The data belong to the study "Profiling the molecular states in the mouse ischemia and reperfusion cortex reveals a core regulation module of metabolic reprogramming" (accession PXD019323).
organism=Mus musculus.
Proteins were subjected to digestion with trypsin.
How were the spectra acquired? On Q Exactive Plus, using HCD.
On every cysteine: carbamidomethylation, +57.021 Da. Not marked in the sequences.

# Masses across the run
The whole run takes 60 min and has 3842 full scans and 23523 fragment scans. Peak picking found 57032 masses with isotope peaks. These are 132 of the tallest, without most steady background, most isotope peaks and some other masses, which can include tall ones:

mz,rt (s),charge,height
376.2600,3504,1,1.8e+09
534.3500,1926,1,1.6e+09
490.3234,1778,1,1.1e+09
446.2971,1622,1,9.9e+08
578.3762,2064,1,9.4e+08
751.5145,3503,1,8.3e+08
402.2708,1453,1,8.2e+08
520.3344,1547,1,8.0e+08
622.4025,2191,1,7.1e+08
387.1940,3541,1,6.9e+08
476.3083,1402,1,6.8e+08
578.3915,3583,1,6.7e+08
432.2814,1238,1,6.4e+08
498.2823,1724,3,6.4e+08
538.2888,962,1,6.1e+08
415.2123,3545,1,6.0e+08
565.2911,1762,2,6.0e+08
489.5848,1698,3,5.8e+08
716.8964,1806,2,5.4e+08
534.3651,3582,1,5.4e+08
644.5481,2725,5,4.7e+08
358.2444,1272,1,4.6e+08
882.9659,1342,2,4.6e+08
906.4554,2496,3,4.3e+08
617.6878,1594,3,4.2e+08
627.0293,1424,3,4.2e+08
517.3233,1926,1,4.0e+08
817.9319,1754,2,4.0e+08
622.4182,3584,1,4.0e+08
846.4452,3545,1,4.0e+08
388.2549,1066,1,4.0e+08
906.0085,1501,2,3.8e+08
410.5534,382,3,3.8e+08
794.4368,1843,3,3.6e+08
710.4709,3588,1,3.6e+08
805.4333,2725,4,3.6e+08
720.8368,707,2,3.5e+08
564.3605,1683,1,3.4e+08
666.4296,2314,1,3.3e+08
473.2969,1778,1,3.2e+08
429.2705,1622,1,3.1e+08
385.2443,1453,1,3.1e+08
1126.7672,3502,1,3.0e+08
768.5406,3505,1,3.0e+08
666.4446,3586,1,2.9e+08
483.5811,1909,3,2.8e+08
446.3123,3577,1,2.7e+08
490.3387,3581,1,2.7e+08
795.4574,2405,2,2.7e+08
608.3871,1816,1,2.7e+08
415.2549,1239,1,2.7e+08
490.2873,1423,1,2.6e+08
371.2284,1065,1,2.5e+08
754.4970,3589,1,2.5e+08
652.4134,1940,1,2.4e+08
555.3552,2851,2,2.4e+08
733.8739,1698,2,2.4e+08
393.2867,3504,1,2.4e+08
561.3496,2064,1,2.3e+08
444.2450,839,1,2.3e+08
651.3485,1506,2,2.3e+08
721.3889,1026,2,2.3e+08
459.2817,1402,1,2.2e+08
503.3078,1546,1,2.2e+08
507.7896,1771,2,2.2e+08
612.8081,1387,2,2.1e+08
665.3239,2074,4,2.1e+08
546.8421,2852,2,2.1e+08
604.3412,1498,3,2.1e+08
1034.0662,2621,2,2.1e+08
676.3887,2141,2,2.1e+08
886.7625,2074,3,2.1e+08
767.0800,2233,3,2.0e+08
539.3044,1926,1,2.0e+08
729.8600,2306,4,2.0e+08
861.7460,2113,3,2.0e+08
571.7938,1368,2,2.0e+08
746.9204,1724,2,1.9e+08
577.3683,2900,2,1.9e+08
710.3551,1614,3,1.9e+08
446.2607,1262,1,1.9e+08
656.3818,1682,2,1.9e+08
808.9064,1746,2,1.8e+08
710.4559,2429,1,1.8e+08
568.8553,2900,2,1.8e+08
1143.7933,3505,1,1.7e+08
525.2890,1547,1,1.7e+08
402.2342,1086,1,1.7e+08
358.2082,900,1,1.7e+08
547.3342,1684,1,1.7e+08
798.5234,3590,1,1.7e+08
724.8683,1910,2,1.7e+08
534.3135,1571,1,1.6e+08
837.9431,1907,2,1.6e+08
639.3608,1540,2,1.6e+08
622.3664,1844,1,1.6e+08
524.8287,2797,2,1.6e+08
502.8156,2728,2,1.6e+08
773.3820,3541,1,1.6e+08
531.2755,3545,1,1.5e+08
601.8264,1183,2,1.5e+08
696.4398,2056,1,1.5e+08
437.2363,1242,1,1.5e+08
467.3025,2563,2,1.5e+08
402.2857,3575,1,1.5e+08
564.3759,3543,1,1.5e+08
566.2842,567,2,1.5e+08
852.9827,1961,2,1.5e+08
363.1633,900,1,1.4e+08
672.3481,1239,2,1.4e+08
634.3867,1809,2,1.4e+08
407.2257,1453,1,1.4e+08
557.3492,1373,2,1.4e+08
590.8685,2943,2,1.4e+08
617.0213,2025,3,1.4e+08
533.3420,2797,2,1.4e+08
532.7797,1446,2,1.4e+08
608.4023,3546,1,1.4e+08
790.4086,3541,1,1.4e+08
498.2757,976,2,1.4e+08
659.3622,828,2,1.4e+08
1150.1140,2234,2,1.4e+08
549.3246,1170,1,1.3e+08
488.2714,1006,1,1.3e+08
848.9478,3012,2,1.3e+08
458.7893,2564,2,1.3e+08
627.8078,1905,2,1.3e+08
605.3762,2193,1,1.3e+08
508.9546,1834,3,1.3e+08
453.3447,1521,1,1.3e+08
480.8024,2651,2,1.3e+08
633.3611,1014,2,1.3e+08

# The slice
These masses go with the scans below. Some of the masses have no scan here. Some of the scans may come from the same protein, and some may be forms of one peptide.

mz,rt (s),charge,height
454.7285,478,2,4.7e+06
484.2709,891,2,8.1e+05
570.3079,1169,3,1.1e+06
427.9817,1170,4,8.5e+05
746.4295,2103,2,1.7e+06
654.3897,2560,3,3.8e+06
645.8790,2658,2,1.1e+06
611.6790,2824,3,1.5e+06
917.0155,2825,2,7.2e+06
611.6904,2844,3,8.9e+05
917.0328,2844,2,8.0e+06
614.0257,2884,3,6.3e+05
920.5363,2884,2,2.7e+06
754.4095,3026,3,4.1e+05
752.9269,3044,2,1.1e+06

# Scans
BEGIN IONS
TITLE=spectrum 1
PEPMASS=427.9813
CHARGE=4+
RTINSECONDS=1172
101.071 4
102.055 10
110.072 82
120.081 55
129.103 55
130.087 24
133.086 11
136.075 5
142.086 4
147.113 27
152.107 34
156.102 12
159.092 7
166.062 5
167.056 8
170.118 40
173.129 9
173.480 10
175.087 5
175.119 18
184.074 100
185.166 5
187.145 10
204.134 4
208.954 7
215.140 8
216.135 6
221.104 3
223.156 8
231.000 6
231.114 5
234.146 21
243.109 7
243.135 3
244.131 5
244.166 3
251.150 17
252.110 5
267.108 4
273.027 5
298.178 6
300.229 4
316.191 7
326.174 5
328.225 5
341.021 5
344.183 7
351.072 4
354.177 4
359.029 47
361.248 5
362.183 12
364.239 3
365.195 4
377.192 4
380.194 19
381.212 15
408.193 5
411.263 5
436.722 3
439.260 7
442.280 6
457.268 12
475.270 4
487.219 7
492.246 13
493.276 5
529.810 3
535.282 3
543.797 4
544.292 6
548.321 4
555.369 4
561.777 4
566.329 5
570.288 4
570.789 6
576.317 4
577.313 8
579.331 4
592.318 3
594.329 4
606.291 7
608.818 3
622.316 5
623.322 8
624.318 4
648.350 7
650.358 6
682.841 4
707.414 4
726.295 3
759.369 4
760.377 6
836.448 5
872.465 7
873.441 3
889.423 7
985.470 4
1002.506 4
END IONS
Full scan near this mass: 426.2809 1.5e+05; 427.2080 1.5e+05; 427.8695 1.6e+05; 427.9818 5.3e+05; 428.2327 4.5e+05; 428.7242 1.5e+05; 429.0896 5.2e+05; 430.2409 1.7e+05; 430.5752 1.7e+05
First choice: LK(hib)ELHLEHNQFSK
Estimated probability: 85%
Lower-ranked matches: another sequence or form, 15%
Peaks accounted for: y1 (147.113), y2 (234.146), y3 (381.212), y5 (623.322), y6 (760.377), y7 (889.423), y8 (1002.506), y9++ (570.288), b2 (328.225), b3 (457.268), b5 (707.414), b7++ (475.270), b8++ (543.797), y1-H2O (129.103), y1-NH3 (130.087), y2-H2O (216.135), y4-NH3 (492.246), y5-NH3 (606.291), y8-NH3 (985.470), y9-NH3++ (561.777), y11-NH3++ (682.841), b2-NH3++ (156.102), b3-H2O (439.260), b8-NH3++ (535.282), b9-NH3++ (592.318), a2 (300.229), internal-ELH-H2O (362.183), internal-LHL (364.239), internal-ELH (380.194), internal-ELHL (493.276), internal-K(hib)ELH (594.329), immonium Q (101.071), immonium E (102.055), immonium H (110.072), immonium F (120.081), y9++ iso1 (570.789)

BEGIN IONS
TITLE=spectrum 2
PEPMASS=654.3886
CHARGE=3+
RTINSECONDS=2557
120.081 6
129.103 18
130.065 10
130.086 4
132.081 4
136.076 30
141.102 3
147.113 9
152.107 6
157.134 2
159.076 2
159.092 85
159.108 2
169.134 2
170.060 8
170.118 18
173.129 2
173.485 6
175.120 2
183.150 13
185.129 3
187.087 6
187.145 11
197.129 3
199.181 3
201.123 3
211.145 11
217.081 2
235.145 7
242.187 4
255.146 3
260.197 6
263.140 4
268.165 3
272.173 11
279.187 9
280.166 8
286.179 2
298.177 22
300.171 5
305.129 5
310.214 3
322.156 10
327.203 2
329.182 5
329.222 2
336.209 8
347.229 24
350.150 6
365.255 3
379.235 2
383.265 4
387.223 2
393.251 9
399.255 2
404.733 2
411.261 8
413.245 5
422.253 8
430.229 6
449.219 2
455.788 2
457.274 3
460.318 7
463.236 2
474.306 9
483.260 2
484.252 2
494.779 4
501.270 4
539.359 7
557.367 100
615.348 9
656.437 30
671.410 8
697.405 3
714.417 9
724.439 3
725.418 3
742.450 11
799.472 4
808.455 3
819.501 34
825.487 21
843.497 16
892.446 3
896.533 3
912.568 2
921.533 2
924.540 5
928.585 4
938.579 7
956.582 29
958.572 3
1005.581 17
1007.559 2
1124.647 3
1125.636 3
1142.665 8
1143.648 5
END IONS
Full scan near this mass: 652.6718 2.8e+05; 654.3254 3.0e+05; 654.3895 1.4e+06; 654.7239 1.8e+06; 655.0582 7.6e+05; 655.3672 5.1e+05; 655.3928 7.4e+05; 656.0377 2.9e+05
First choice: KLTNK(hib)ATLWYVPLSLK
Estimated probability: 80%
Lower-ranked matches: K(hib)LTNKATLWYVPLSLK, 10%
Fragments explained for the first candidate: y1 (147.113), y2 (260.197), y3 (347.229), y4 (460.318), y5 (557.367), y5++ (279.187), y6 (656.437), y7 (819.501), y8 (1005.581), b2 (242.187), b4 (457.274), b5 (671.410), b5++ (336.209), b6 (742.450), b7 (843.497), b7++ (422.253), b8 (956.582), b9 (1142.665), y1-H2O (129.103), y1-NH3 (130.086), y3-H2O (329.222), y5-H2O (539.359), y8-NH3++ (494.779), b5-H2O++ (327.203), b6-H2O (724.439), b6-NH3 (725.418), b7-H2O (825.487), b7-H2O++ (413.245), b8-H2O (938.579), b9-H2O (1124.647), b9-NH3 (1125.636), a8 (928.585), internal-VP-CO (169.134), internal-LS-CO (173.129), internal-PL-CO (183.150), internal-VP (197.129), internal-LS (201.123), internal-PL (211.145), internal-YV-CO (235.145), internal-YV (263.140), internal-PLS-H2O (280.166), internal-K(hib)A (286.179), internal-PLS (298.177), internal-LW (300.171), internal-VPL (310.214), internal-WY-CO (322.156), internal-NK(hib) (329.182), internal-WY (350.150), internal-K(hib)AT (387.223), internal-PLSL (411.261), internal-TNK(hib) (430.229), internal-WYV (449.219), internal-LWY (463.236), internal-TNK(hib)A (501.270), immonium Y (136.076), immonium W (159.092)

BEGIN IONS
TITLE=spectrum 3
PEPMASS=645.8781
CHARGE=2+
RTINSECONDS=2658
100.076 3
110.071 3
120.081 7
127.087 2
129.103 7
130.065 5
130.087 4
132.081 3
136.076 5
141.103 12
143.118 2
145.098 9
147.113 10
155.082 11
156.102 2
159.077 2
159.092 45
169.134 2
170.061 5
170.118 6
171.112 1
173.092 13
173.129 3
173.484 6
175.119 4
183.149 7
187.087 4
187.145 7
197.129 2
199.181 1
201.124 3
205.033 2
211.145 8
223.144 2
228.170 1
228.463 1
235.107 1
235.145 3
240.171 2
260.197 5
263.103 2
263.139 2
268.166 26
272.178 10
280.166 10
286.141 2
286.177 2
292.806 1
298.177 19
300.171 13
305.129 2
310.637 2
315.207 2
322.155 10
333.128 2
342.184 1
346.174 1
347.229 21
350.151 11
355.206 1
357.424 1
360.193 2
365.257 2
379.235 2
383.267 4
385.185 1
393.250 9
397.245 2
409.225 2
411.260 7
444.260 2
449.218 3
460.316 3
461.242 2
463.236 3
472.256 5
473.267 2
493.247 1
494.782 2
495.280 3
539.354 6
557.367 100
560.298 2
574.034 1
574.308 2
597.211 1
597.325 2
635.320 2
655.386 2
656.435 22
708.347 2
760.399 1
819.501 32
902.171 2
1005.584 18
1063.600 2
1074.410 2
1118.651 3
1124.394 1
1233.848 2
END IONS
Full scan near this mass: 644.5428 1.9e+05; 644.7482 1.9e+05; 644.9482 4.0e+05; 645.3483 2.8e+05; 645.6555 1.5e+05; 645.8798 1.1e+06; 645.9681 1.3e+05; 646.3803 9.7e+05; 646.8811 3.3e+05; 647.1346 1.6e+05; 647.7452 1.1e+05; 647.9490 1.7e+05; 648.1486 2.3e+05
First choice: ATLWYVPLSLK
Estimated probability: 99%
Lower-ranked matches: nothing close
Peaks accounted for: y1 (147.113), y2 (260.197), y3 (347.229), y4 (460.316), y5 (557.367), y6 (656.435), y7 (819.501), y8 (1005.584), b2 (173.092), b3 (286.177), b4 (472.256), b5 (635.320), y1-H2O (129.103), y1-NH3 (130.087), y5-H2O (539.354), y8-NH3++ (494.782), b2-H2O (155.082), b3-H2O (268.166), a2 (145.098), a4 (444.260), internal-VP-CO (169.134), internal-LS-CO (173.129), internal-PL-CO (183.149), internal-VP (197.129), internal-LS (201.124), internal-PL (211.145), internal-YV-CO (235.145), internal-YV (263.139), internal-LW-CO (272.178), internal-PLS-H2O (280.166), internal-PLS (298.177), internal-LW (300.171), internal-WY-CO (322.155), internal-WY (350.151), internal-YVP (360.193), internal-VPLS (397.245), internal-PLSL (411.260), internal-WYV (449.218), internal-LWY (463.236), immonium Y (136.076), immonium W (159.092), y8-NH3++ iso1 (495.280)

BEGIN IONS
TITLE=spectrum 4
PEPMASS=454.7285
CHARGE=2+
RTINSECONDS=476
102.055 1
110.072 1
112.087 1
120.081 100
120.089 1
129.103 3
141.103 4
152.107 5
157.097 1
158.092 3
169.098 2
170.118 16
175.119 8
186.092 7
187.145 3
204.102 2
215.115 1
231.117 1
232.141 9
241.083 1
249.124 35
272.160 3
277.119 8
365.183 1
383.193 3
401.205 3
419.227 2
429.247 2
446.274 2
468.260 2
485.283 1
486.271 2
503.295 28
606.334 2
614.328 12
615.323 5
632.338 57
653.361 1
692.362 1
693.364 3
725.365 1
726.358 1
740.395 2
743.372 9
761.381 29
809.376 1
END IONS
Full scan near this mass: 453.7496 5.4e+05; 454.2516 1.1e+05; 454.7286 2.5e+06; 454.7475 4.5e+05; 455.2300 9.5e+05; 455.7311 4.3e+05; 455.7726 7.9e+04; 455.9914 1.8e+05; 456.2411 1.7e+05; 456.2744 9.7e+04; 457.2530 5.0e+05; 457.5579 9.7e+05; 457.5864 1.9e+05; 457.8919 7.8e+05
First choice: FEEGK(hib)GR
Estimated probability: 90%
Lower-ranked matches: nothing close
Peaks accounted for: y1 (175.119), y2 (232.141), y3 (446.274), y4 (503.295), y5 (632.338), y6 (761.381), b2 (277.119), y1-NH3 (158.092), y2-NH3 (215.115), y3-NH3 (429.247), y4-H2O (485.283), y4-NH3 (486.271), y5-H2O (614.328), y6-H2O (743.372), a2 (249.124), internal-GK(hib) (272.160), internal-EGK(hib)-H2O (383.193), internal-EGK(hib) (401.205), immonium E (102.055), immonium R-NH3 (112.087), immonium F (120.081)

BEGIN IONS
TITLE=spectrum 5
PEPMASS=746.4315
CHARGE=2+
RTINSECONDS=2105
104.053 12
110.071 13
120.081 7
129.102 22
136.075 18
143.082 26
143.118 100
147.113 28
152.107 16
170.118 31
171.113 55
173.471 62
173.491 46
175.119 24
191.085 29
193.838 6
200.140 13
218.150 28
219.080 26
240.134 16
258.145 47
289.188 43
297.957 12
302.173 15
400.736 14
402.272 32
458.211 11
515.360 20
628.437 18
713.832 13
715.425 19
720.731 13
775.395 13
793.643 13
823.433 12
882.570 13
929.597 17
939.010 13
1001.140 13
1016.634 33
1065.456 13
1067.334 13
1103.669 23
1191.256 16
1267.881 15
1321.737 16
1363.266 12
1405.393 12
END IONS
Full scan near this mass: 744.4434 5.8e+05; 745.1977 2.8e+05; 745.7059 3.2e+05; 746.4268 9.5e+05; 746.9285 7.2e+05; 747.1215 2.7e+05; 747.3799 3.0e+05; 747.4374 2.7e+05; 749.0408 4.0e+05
First choice: GISMSSSK(hib)LLLAAK
Estimated probability: 90%
Lower-ranked matches: nothing close
Peaks accounted for: y1 (147.113), y2 (218.150), y3 (289.188), y4 (402.272), y5 (515.360), y6 (628.437), y8 (929.597), y9 (1016.634), y10 (1103.669), y12 (1321.737), b2 (171.113), b3 (258.145), y1-H2O (129.102), y2-H2O (200.140), b3-H2O (240.134), b5-H2O (458.211), a2 (143.118), internal-AA (143.082), internal-SM-CO (191.085), internal-SM (219.080), internal-SK(hib) (302.173), immonium M (104.053)

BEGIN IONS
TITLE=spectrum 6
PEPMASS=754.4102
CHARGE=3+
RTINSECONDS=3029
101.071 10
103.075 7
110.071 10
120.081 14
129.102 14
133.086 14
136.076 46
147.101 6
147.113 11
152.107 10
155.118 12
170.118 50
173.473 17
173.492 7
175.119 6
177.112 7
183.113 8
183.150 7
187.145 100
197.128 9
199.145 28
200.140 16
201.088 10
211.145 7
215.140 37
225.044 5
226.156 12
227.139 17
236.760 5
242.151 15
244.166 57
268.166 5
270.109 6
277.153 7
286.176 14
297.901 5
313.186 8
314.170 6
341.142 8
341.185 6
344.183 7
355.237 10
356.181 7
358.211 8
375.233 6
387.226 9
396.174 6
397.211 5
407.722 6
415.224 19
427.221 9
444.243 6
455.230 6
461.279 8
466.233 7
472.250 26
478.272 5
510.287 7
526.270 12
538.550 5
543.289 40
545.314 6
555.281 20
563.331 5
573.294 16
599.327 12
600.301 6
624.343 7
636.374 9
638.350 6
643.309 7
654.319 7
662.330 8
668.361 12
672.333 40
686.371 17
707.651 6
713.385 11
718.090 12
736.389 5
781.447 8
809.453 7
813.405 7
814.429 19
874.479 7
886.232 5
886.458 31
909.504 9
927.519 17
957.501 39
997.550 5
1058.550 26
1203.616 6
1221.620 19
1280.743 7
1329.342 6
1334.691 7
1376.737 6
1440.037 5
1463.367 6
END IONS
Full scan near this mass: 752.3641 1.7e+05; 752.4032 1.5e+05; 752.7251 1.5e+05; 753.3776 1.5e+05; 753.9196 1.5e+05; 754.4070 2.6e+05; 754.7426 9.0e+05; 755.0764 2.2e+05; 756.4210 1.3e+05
First choice: TLAESALQLLYTAK(hib)EAGGNPK
Estimated probability: 90%
Lower-ranked matches: nothing close
Peaks accounted for: y1 (147.113), y2 (244.166), y3 (358.211), y5 (472.250), y6 (543.289), y7 (672.333), y8 (886.458), y9 (957.501), y10 (1058.550), y11 (1221.620), y12 (1334.691), b2 (215.140), b3 (286.176), b4 (415.224), b6 (573.294), b7 (686.371), b8 (814.429), b9 (927.519), y1-H2O (129.102), y2-H2O (226.156), y2-NH3 (227.139), y3-NH3 (341.185), y5-NH3 (455.230), y6-NH3 (526.270), y7-H2O (654.319), y11-H2O (1203.616), b2-H2O (197.128), b3-H2O (268.166), b4-H2O (397.211), b6-H2O (555.281), b7-H2O (668.361), b9-H2O (909.504), a2 (187.145), a4 (387.226), internal-AE (201.088), internal-LQ (242.151), internal-LY (277.153), internal-ALQ (313.186), internal-LAE (314.170), internal-K(hib)E (344.183), internal-LQL (355.237), immonium Q (101.071), immonium Y (136.076)

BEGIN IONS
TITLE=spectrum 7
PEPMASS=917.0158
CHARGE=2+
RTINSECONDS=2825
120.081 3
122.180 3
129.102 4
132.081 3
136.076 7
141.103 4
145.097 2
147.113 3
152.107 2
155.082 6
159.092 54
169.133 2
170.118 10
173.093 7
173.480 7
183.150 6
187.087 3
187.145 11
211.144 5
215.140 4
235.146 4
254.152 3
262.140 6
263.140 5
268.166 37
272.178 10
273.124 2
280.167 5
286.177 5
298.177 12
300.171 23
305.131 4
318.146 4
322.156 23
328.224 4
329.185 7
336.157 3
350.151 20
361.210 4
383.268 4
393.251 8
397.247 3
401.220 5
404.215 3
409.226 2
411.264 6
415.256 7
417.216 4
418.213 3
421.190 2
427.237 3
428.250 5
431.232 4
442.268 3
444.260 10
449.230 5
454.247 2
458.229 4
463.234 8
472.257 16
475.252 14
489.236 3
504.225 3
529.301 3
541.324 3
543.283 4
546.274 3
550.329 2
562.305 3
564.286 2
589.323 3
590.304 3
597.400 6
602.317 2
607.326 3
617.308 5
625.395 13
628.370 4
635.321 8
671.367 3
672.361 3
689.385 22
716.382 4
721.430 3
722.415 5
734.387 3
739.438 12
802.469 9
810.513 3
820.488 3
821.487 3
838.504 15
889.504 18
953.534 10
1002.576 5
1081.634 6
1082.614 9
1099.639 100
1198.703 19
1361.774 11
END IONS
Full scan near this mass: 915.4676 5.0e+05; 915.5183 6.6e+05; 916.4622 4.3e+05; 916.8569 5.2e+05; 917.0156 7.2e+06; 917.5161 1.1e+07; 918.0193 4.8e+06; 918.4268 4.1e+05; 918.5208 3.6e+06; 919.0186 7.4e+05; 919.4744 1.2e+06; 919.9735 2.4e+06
Relative to scan 3, this peptide measures about 542.28 Da heavier. The peaks in common include scan 3's b2, b3, b4, b5 and y1. Moved by the same mass: that scan's y2 to 802.469 (y6 here), y3 to 889.504 (y7 here), y5 to 1099.639 (y9 here), y6 to 1198.703 (y10 here), y7 to 1361.774 (y11 here).
First choice: ATLWYVPLSLK(hib)NVDK
Estimated probability: 90%
Lower-ranked matches: nothing close
Peaks accounted for: y1 (147.113), y2 (262.140), y3 (361.210), y4 (475.252), y5 (689.385), y6 (802.469), y7 (889.504), y9 (1099.639), y10 (1198.703), y11 (1361.774), b2 (173.093), b3 (286.177), b4 (472.257), b5 (635.321), b6 (734.387), y1-H2O (129.102), y4-NH3 (458.229), y5-NH3 (672.361), y9-H2O (1081.634), y9-NH3 (1082.614), y9-H2O++ (541.324), b2-H2O (155.082), b3-H2O (268.166), b4-H2O (454.247), b5-H2O (617.308), b6-H2O (716.382), a2 (145.097), a4 (444.260), a5 (607.326), internal-PL-CO (183.150), internal-TL-CO (187.145), internal-PL (211.144), internal-TL (215.140), internal-YV-CO (235.146), internal-YV (263.140), internal-LW-CO (272.178), internal-PLS-H2O (280.167), internal-PLS (298.177), internal-LW (300.171), internal-WY-CO (322.156), internal-LK(hib) (328.224), internal-K(hib)N (329.185), internal-WY (350.151), internal-VPLS (397.247), internal-TLW (401.220), internal-PLSL (411.264), internal-SLK(hib) (415.256), internal-K(hib)NV (428.250), internal-LK(hib)N (442.268), internal-LWY (463.234), internal-SLK(hib)N (529.301), internal-K(hib)NVD (543.283), internal-WYVP (546.274), internal-LWYV (562.305), internal-TLWY (564.286), internal-PLSLK(hib) (625.395), internal-PLSLK(hib)N (739.438), immonium Y (136.076), immonium W (159.092)

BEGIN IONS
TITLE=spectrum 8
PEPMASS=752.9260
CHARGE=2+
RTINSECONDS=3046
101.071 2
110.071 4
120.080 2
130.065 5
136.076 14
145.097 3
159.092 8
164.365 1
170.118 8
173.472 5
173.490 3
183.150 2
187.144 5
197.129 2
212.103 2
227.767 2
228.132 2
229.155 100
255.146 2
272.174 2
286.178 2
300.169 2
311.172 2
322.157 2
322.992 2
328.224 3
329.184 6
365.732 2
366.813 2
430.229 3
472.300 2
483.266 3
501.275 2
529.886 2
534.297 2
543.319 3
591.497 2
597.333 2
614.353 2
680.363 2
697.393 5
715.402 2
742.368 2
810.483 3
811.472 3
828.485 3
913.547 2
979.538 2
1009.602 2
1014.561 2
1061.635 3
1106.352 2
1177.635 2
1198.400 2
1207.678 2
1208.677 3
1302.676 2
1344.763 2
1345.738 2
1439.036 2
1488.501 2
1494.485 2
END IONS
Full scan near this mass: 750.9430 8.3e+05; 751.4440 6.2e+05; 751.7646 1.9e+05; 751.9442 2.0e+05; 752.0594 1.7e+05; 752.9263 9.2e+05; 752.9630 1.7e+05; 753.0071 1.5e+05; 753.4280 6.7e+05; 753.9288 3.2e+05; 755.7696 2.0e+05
First choice: LTNK(hib)ATLWYVPL
Estimated probability: 90%
Lower-ranked matches: nothing close
Peaks accounted for: y2 (229.155), y3 (328.224), b3 (329.184), b4 (543.319), b5 (614.353), b6 (715.402), b7 (828.485), b8 (1014.561), b9 (1177.635), b2-H2O (197.129), b3-H2O (311.172), b5-NH3 (597.333), b6-H2O (697.393), b7-H2O (810.483), a2 (187.144), internal-K(hib)A (286.178), internal-TNK(hib) (430.229), immonium Y (136.076), immonium W (159.092)

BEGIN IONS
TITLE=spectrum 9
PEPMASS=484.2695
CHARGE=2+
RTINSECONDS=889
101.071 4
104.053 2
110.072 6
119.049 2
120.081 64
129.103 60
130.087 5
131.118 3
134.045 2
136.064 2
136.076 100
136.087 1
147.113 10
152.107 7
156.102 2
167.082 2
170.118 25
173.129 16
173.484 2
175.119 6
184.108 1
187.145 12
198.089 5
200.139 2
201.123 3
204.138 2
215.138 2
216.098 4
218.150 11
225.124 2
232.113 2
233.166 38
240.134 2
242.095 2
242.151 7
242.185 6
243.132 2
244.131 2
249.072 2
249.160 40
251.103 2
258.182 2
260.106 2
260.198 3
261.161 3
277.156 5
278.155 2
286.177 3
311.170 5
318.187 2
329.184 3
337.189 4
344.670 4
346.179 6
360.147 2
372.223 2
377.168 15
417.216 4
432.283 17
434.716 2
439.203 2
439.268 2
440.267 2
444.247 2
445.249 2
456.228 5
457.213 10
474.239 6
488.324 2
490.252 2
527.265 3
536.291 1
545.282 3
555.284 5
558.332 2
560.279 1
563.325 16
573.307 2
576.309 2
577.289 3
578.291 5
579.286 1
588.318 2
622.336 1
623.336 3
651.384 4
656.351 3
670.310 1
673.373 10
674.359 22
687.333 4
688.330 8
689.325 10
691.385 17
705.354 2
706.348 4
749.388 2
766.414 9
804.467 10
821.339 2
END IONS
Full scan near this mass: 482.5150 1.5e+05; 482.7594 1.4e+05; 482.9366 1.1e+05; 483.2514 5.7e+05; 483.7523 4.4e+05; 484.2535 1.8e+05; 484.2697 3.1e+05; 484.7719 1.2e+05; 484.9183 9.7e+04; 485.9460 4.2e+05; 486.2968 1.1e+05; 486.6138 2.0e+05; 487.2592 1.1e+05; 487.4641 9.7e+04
First choice: YLQMK(hib)AK
Estimated probability: 90%
Lower-ranked matches: nothing close
Peaks accounted for: y1 (147.113), y2 (218.150), y3 (432.283), y4 (563.325), y5 (691.385), y6 (804.467), b2 (277.156), y1-H2O (129.103), y1-NH3 (130.087), y2-H2O (200.139), y2-NH3 (201.123), y5-NH3 (674.359), a2 (249.160), internal-MK(hib)A (417.216), internal-QMK(hib) (474.239), immonium Q (101.071), immonium M (104.053), immonium Y (136.076)

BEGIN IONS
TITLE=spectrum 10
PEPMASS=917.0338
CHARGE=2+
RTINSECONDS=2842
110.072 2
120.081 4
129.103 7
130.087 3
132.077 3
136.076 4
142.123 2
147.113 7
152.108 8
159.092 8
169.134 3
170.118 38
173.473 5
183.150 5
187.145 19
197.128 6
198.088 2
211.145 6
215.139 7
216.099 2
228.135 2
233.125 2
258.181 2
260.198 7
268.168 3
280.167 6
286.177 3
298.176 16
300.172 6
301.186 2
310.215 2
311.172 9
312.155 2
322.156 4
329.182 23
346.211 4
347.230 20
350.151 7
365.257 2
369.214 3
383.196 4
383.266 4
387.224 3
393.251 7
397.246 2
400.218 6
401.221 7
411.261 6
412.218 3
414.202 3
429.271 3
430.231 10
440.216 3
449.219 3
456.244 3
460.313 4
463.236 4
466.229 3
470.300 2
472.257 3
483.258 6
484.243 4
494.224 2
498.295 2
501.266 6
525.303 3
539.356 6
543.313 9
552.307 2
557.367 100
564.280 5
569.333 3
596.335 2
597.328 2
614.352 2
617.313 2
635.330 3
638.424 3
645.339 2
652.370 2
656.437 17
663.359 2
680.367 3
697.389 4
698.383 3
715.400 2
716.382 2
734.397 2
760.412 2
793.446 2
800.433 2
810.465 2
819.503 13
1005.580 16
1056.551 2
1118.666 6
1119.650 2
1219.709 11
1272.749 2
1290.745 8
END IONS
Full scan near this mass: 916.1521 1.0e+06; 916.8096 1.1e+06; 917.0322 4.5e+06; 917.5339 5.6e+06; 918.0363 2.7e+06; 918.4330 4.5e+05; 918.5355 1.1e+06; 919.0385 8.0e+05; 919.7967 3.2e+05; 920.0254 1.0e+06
Relative to scan 8, the neutral mass is about 328.22 Da heavier. Recurring here: that scan's b3, b4, b5 and b6. Shifted by that mass: that scan's y2 to 557.367 (y5 here), y3 to 656.437 (y6 here).
First choice: LTNK(hib)ATLWYVPLSLK
Estimated probability: 90%
Lower-ranked matches: nothing close
Peaks accounted for: y1 (147.113), y2 (260.198), y3 (347.230), y4 (460.313), y5 (557.367), y6 (656.437), y7 (819.503), y8 (1005.580), y9 (1118.666), y10 (1219.709), y11 (1290.745), b2 (215.139), b3 (329.182), b4 (543.313), b5 (614.352), b6 (715.400), y1-H2O (129.103), y1-NH3 (130.087), y5-H2O (539.356), y6-H2O (638.424), y11-H2O (1272.749), b2-H2O (197.128), b3-H2O (311.172), b3-NH3 (312.155), b4-H2O (525.303), b5-NH3 (597.328), b6-H2O (697.389), a2 (187.145), a3 (301.186), internal-PL-CO (183.150), internal-TN-H2O (198.088), internal-PL (211.145), internal-TN (216.099), internal-K(hib)A-CO (258.181), internal-PLS-H2O (280.167), internal-K(hib)A (286.177), internal-PLS (298.176), internal-LW (300.172), internal-VPL (310.215), internal-WY-CO (322.156), internal-WY (350.151), internal-K(hib)AT-H2O (369.214), internal-K(hib)AT (387.224), internal-VPLS (397.246), internal-NK(hib)A (400.218), internal-TLW (401.221), internal-PLSL (411.261), internal-TNK(hib)-H2O (412.218), internal-TNK(hib) (430.231), internal-WYV (449.219), internal-LWY (463.236), internal-ATLW (472.257), internal-TNK(hib)A (501.266), internal-TLWY (564.280), immonium Y (136.076), immonium W (159.092)

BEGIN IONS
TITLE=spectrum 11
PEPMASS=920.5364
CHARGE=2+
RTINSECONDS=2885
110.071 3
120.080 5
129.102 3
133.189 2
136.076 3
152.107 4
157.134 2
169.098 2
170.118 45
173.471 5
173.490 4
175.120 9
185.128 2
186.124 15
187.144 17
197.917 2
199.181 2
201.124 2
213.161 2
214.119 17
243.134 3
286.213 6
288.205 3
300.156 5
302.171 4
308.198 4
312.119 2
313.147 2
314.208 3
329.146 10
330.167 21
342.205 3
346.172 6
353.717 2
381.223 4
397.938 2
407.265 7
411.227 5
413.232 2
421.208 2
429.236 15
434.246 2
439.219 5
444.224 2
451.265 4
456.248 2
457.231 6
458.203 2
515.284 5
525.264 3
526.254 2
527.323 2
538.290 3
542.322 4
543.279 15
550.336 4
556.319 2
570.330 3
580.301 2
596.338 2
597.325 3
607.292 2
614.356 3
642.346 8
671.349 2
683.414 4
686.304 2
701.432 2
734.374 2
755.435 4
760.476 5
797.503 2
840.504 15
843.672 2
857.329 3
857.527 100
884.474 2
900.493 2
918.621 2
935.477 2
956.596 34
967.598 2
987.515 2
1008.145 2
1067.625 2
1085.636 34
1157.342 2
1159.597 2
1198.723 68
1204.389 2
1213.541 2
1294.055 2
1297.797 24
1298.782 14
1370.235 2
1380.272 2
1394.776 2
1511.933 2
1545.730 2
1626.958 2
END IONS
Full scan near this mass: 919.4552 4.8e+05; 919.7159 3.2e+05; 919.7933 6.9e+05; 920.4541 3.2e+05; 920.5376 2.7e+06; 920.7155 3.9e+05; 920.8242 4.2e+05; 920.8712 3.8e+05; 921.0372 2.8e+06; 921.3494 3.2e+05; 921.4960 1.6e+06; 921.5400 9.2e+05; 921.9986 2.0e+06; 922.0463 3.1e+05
First choice: NVDK(hib)VLEVPPIVYLR
Estimated probability: 90%
Lower-ranked matches: nothing close
Peaks accounted for: y1 (175.120), y2 (288.205), y3 (451.265), y4 (550.336), y6 (760.476), y7 (857.527), y8 (956.596), y9 (1085.636), y10 (1198.723), y11 (1297.797), y12 (1511.933), y13 (1626.958), b2 (214.119), b3 (329.146), b4 (543.279), b5 (642.346), b6 (755.435), b7 (884.474), y3-NH3 (434.246), y7-NH3 (840.504), y9-H2O (1067.625), b3-NH3 (312.119), b4-H2O (525.264), b4-NH3 (526.254), a2 (186.124), a4 (515.284), a5 (614.356), internal-VL (213.161), internal-LE (243.134), internal-K(hib)V-CO (286.213), internal-DK(hib)-CO (302.171), internal-PPI (308.198), internal-K(hib)V (314.208), internal-DK(hib) (330.167), internal-VLE (342.205), internal-VPPI (407.265), internal-VDK(hib) (429.236), internal-DK(hib)VL (542.322), internal-PPIVY (570.330), internal-PPIVYL (683.414), immonium Y (136.076)

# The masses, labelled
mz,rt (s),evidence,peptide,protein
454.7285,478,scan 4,FEEGK(hib)GR,Acot7
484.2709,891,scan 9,YLQMK(hib)AK,Acot7
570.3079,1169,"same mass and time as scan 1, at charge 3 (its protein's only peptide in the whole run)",LK(hib)ELHLEHNQFSK,Lrrtm3 (or a close relative) (rests on one peptide)
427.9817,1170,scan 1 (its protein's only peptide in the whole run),LK(hib)ELHLEHNQFSK,Lrrtm3 (or a close relative) (rests on one peptide)
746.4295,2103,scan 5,GISMSSSK(hib)LLLAAK,Tln1
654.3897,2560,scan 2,KLTNK(hib)ATLWYVPLSLK (site uncertain),Acot7
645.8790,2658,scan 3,ATLWYVPLSLK,Acot7
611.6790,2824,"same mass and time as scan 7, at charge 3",ATLWYVPLSLK(hib)NVDK,Acot7
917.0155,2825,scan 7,ATLWYVPLSLK(hib)NVDK,Acot7
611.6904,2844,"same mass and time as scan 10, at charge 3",LTNK(hib)ATLWYVPLSLK,Acot7
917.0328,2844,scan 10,LTNK(hib)ATLWYVPLSLK,Acot7
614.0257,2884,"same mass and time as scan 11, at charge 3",NVDK(hib)VLEVPPIVYLR,Acot7
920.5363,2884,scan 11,NVDK(hib)VLEVPPIVYLR,Acot7
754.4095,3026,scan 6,TLAESALQLLYTAK(hib)EAGGNPK,Tln1
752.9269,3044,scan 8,LTNK(hib)ATLWYVPL,Acot7

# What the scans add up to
- Scans 2, 3, 4, 7, 8, 9, 10 and 11: 8 peptides of Cytosolic acyl coenzyme A thioester hydrolase (Acot7, Q91V12). These scans cover residues 154-184 and 359-372 of its 381 residues.
- Scans 5 and 6: 2 peptides of Talin-1 (Tln1, P26039). These scans cover residues 1307-1320 and 1767-1787 of its 2541 residues.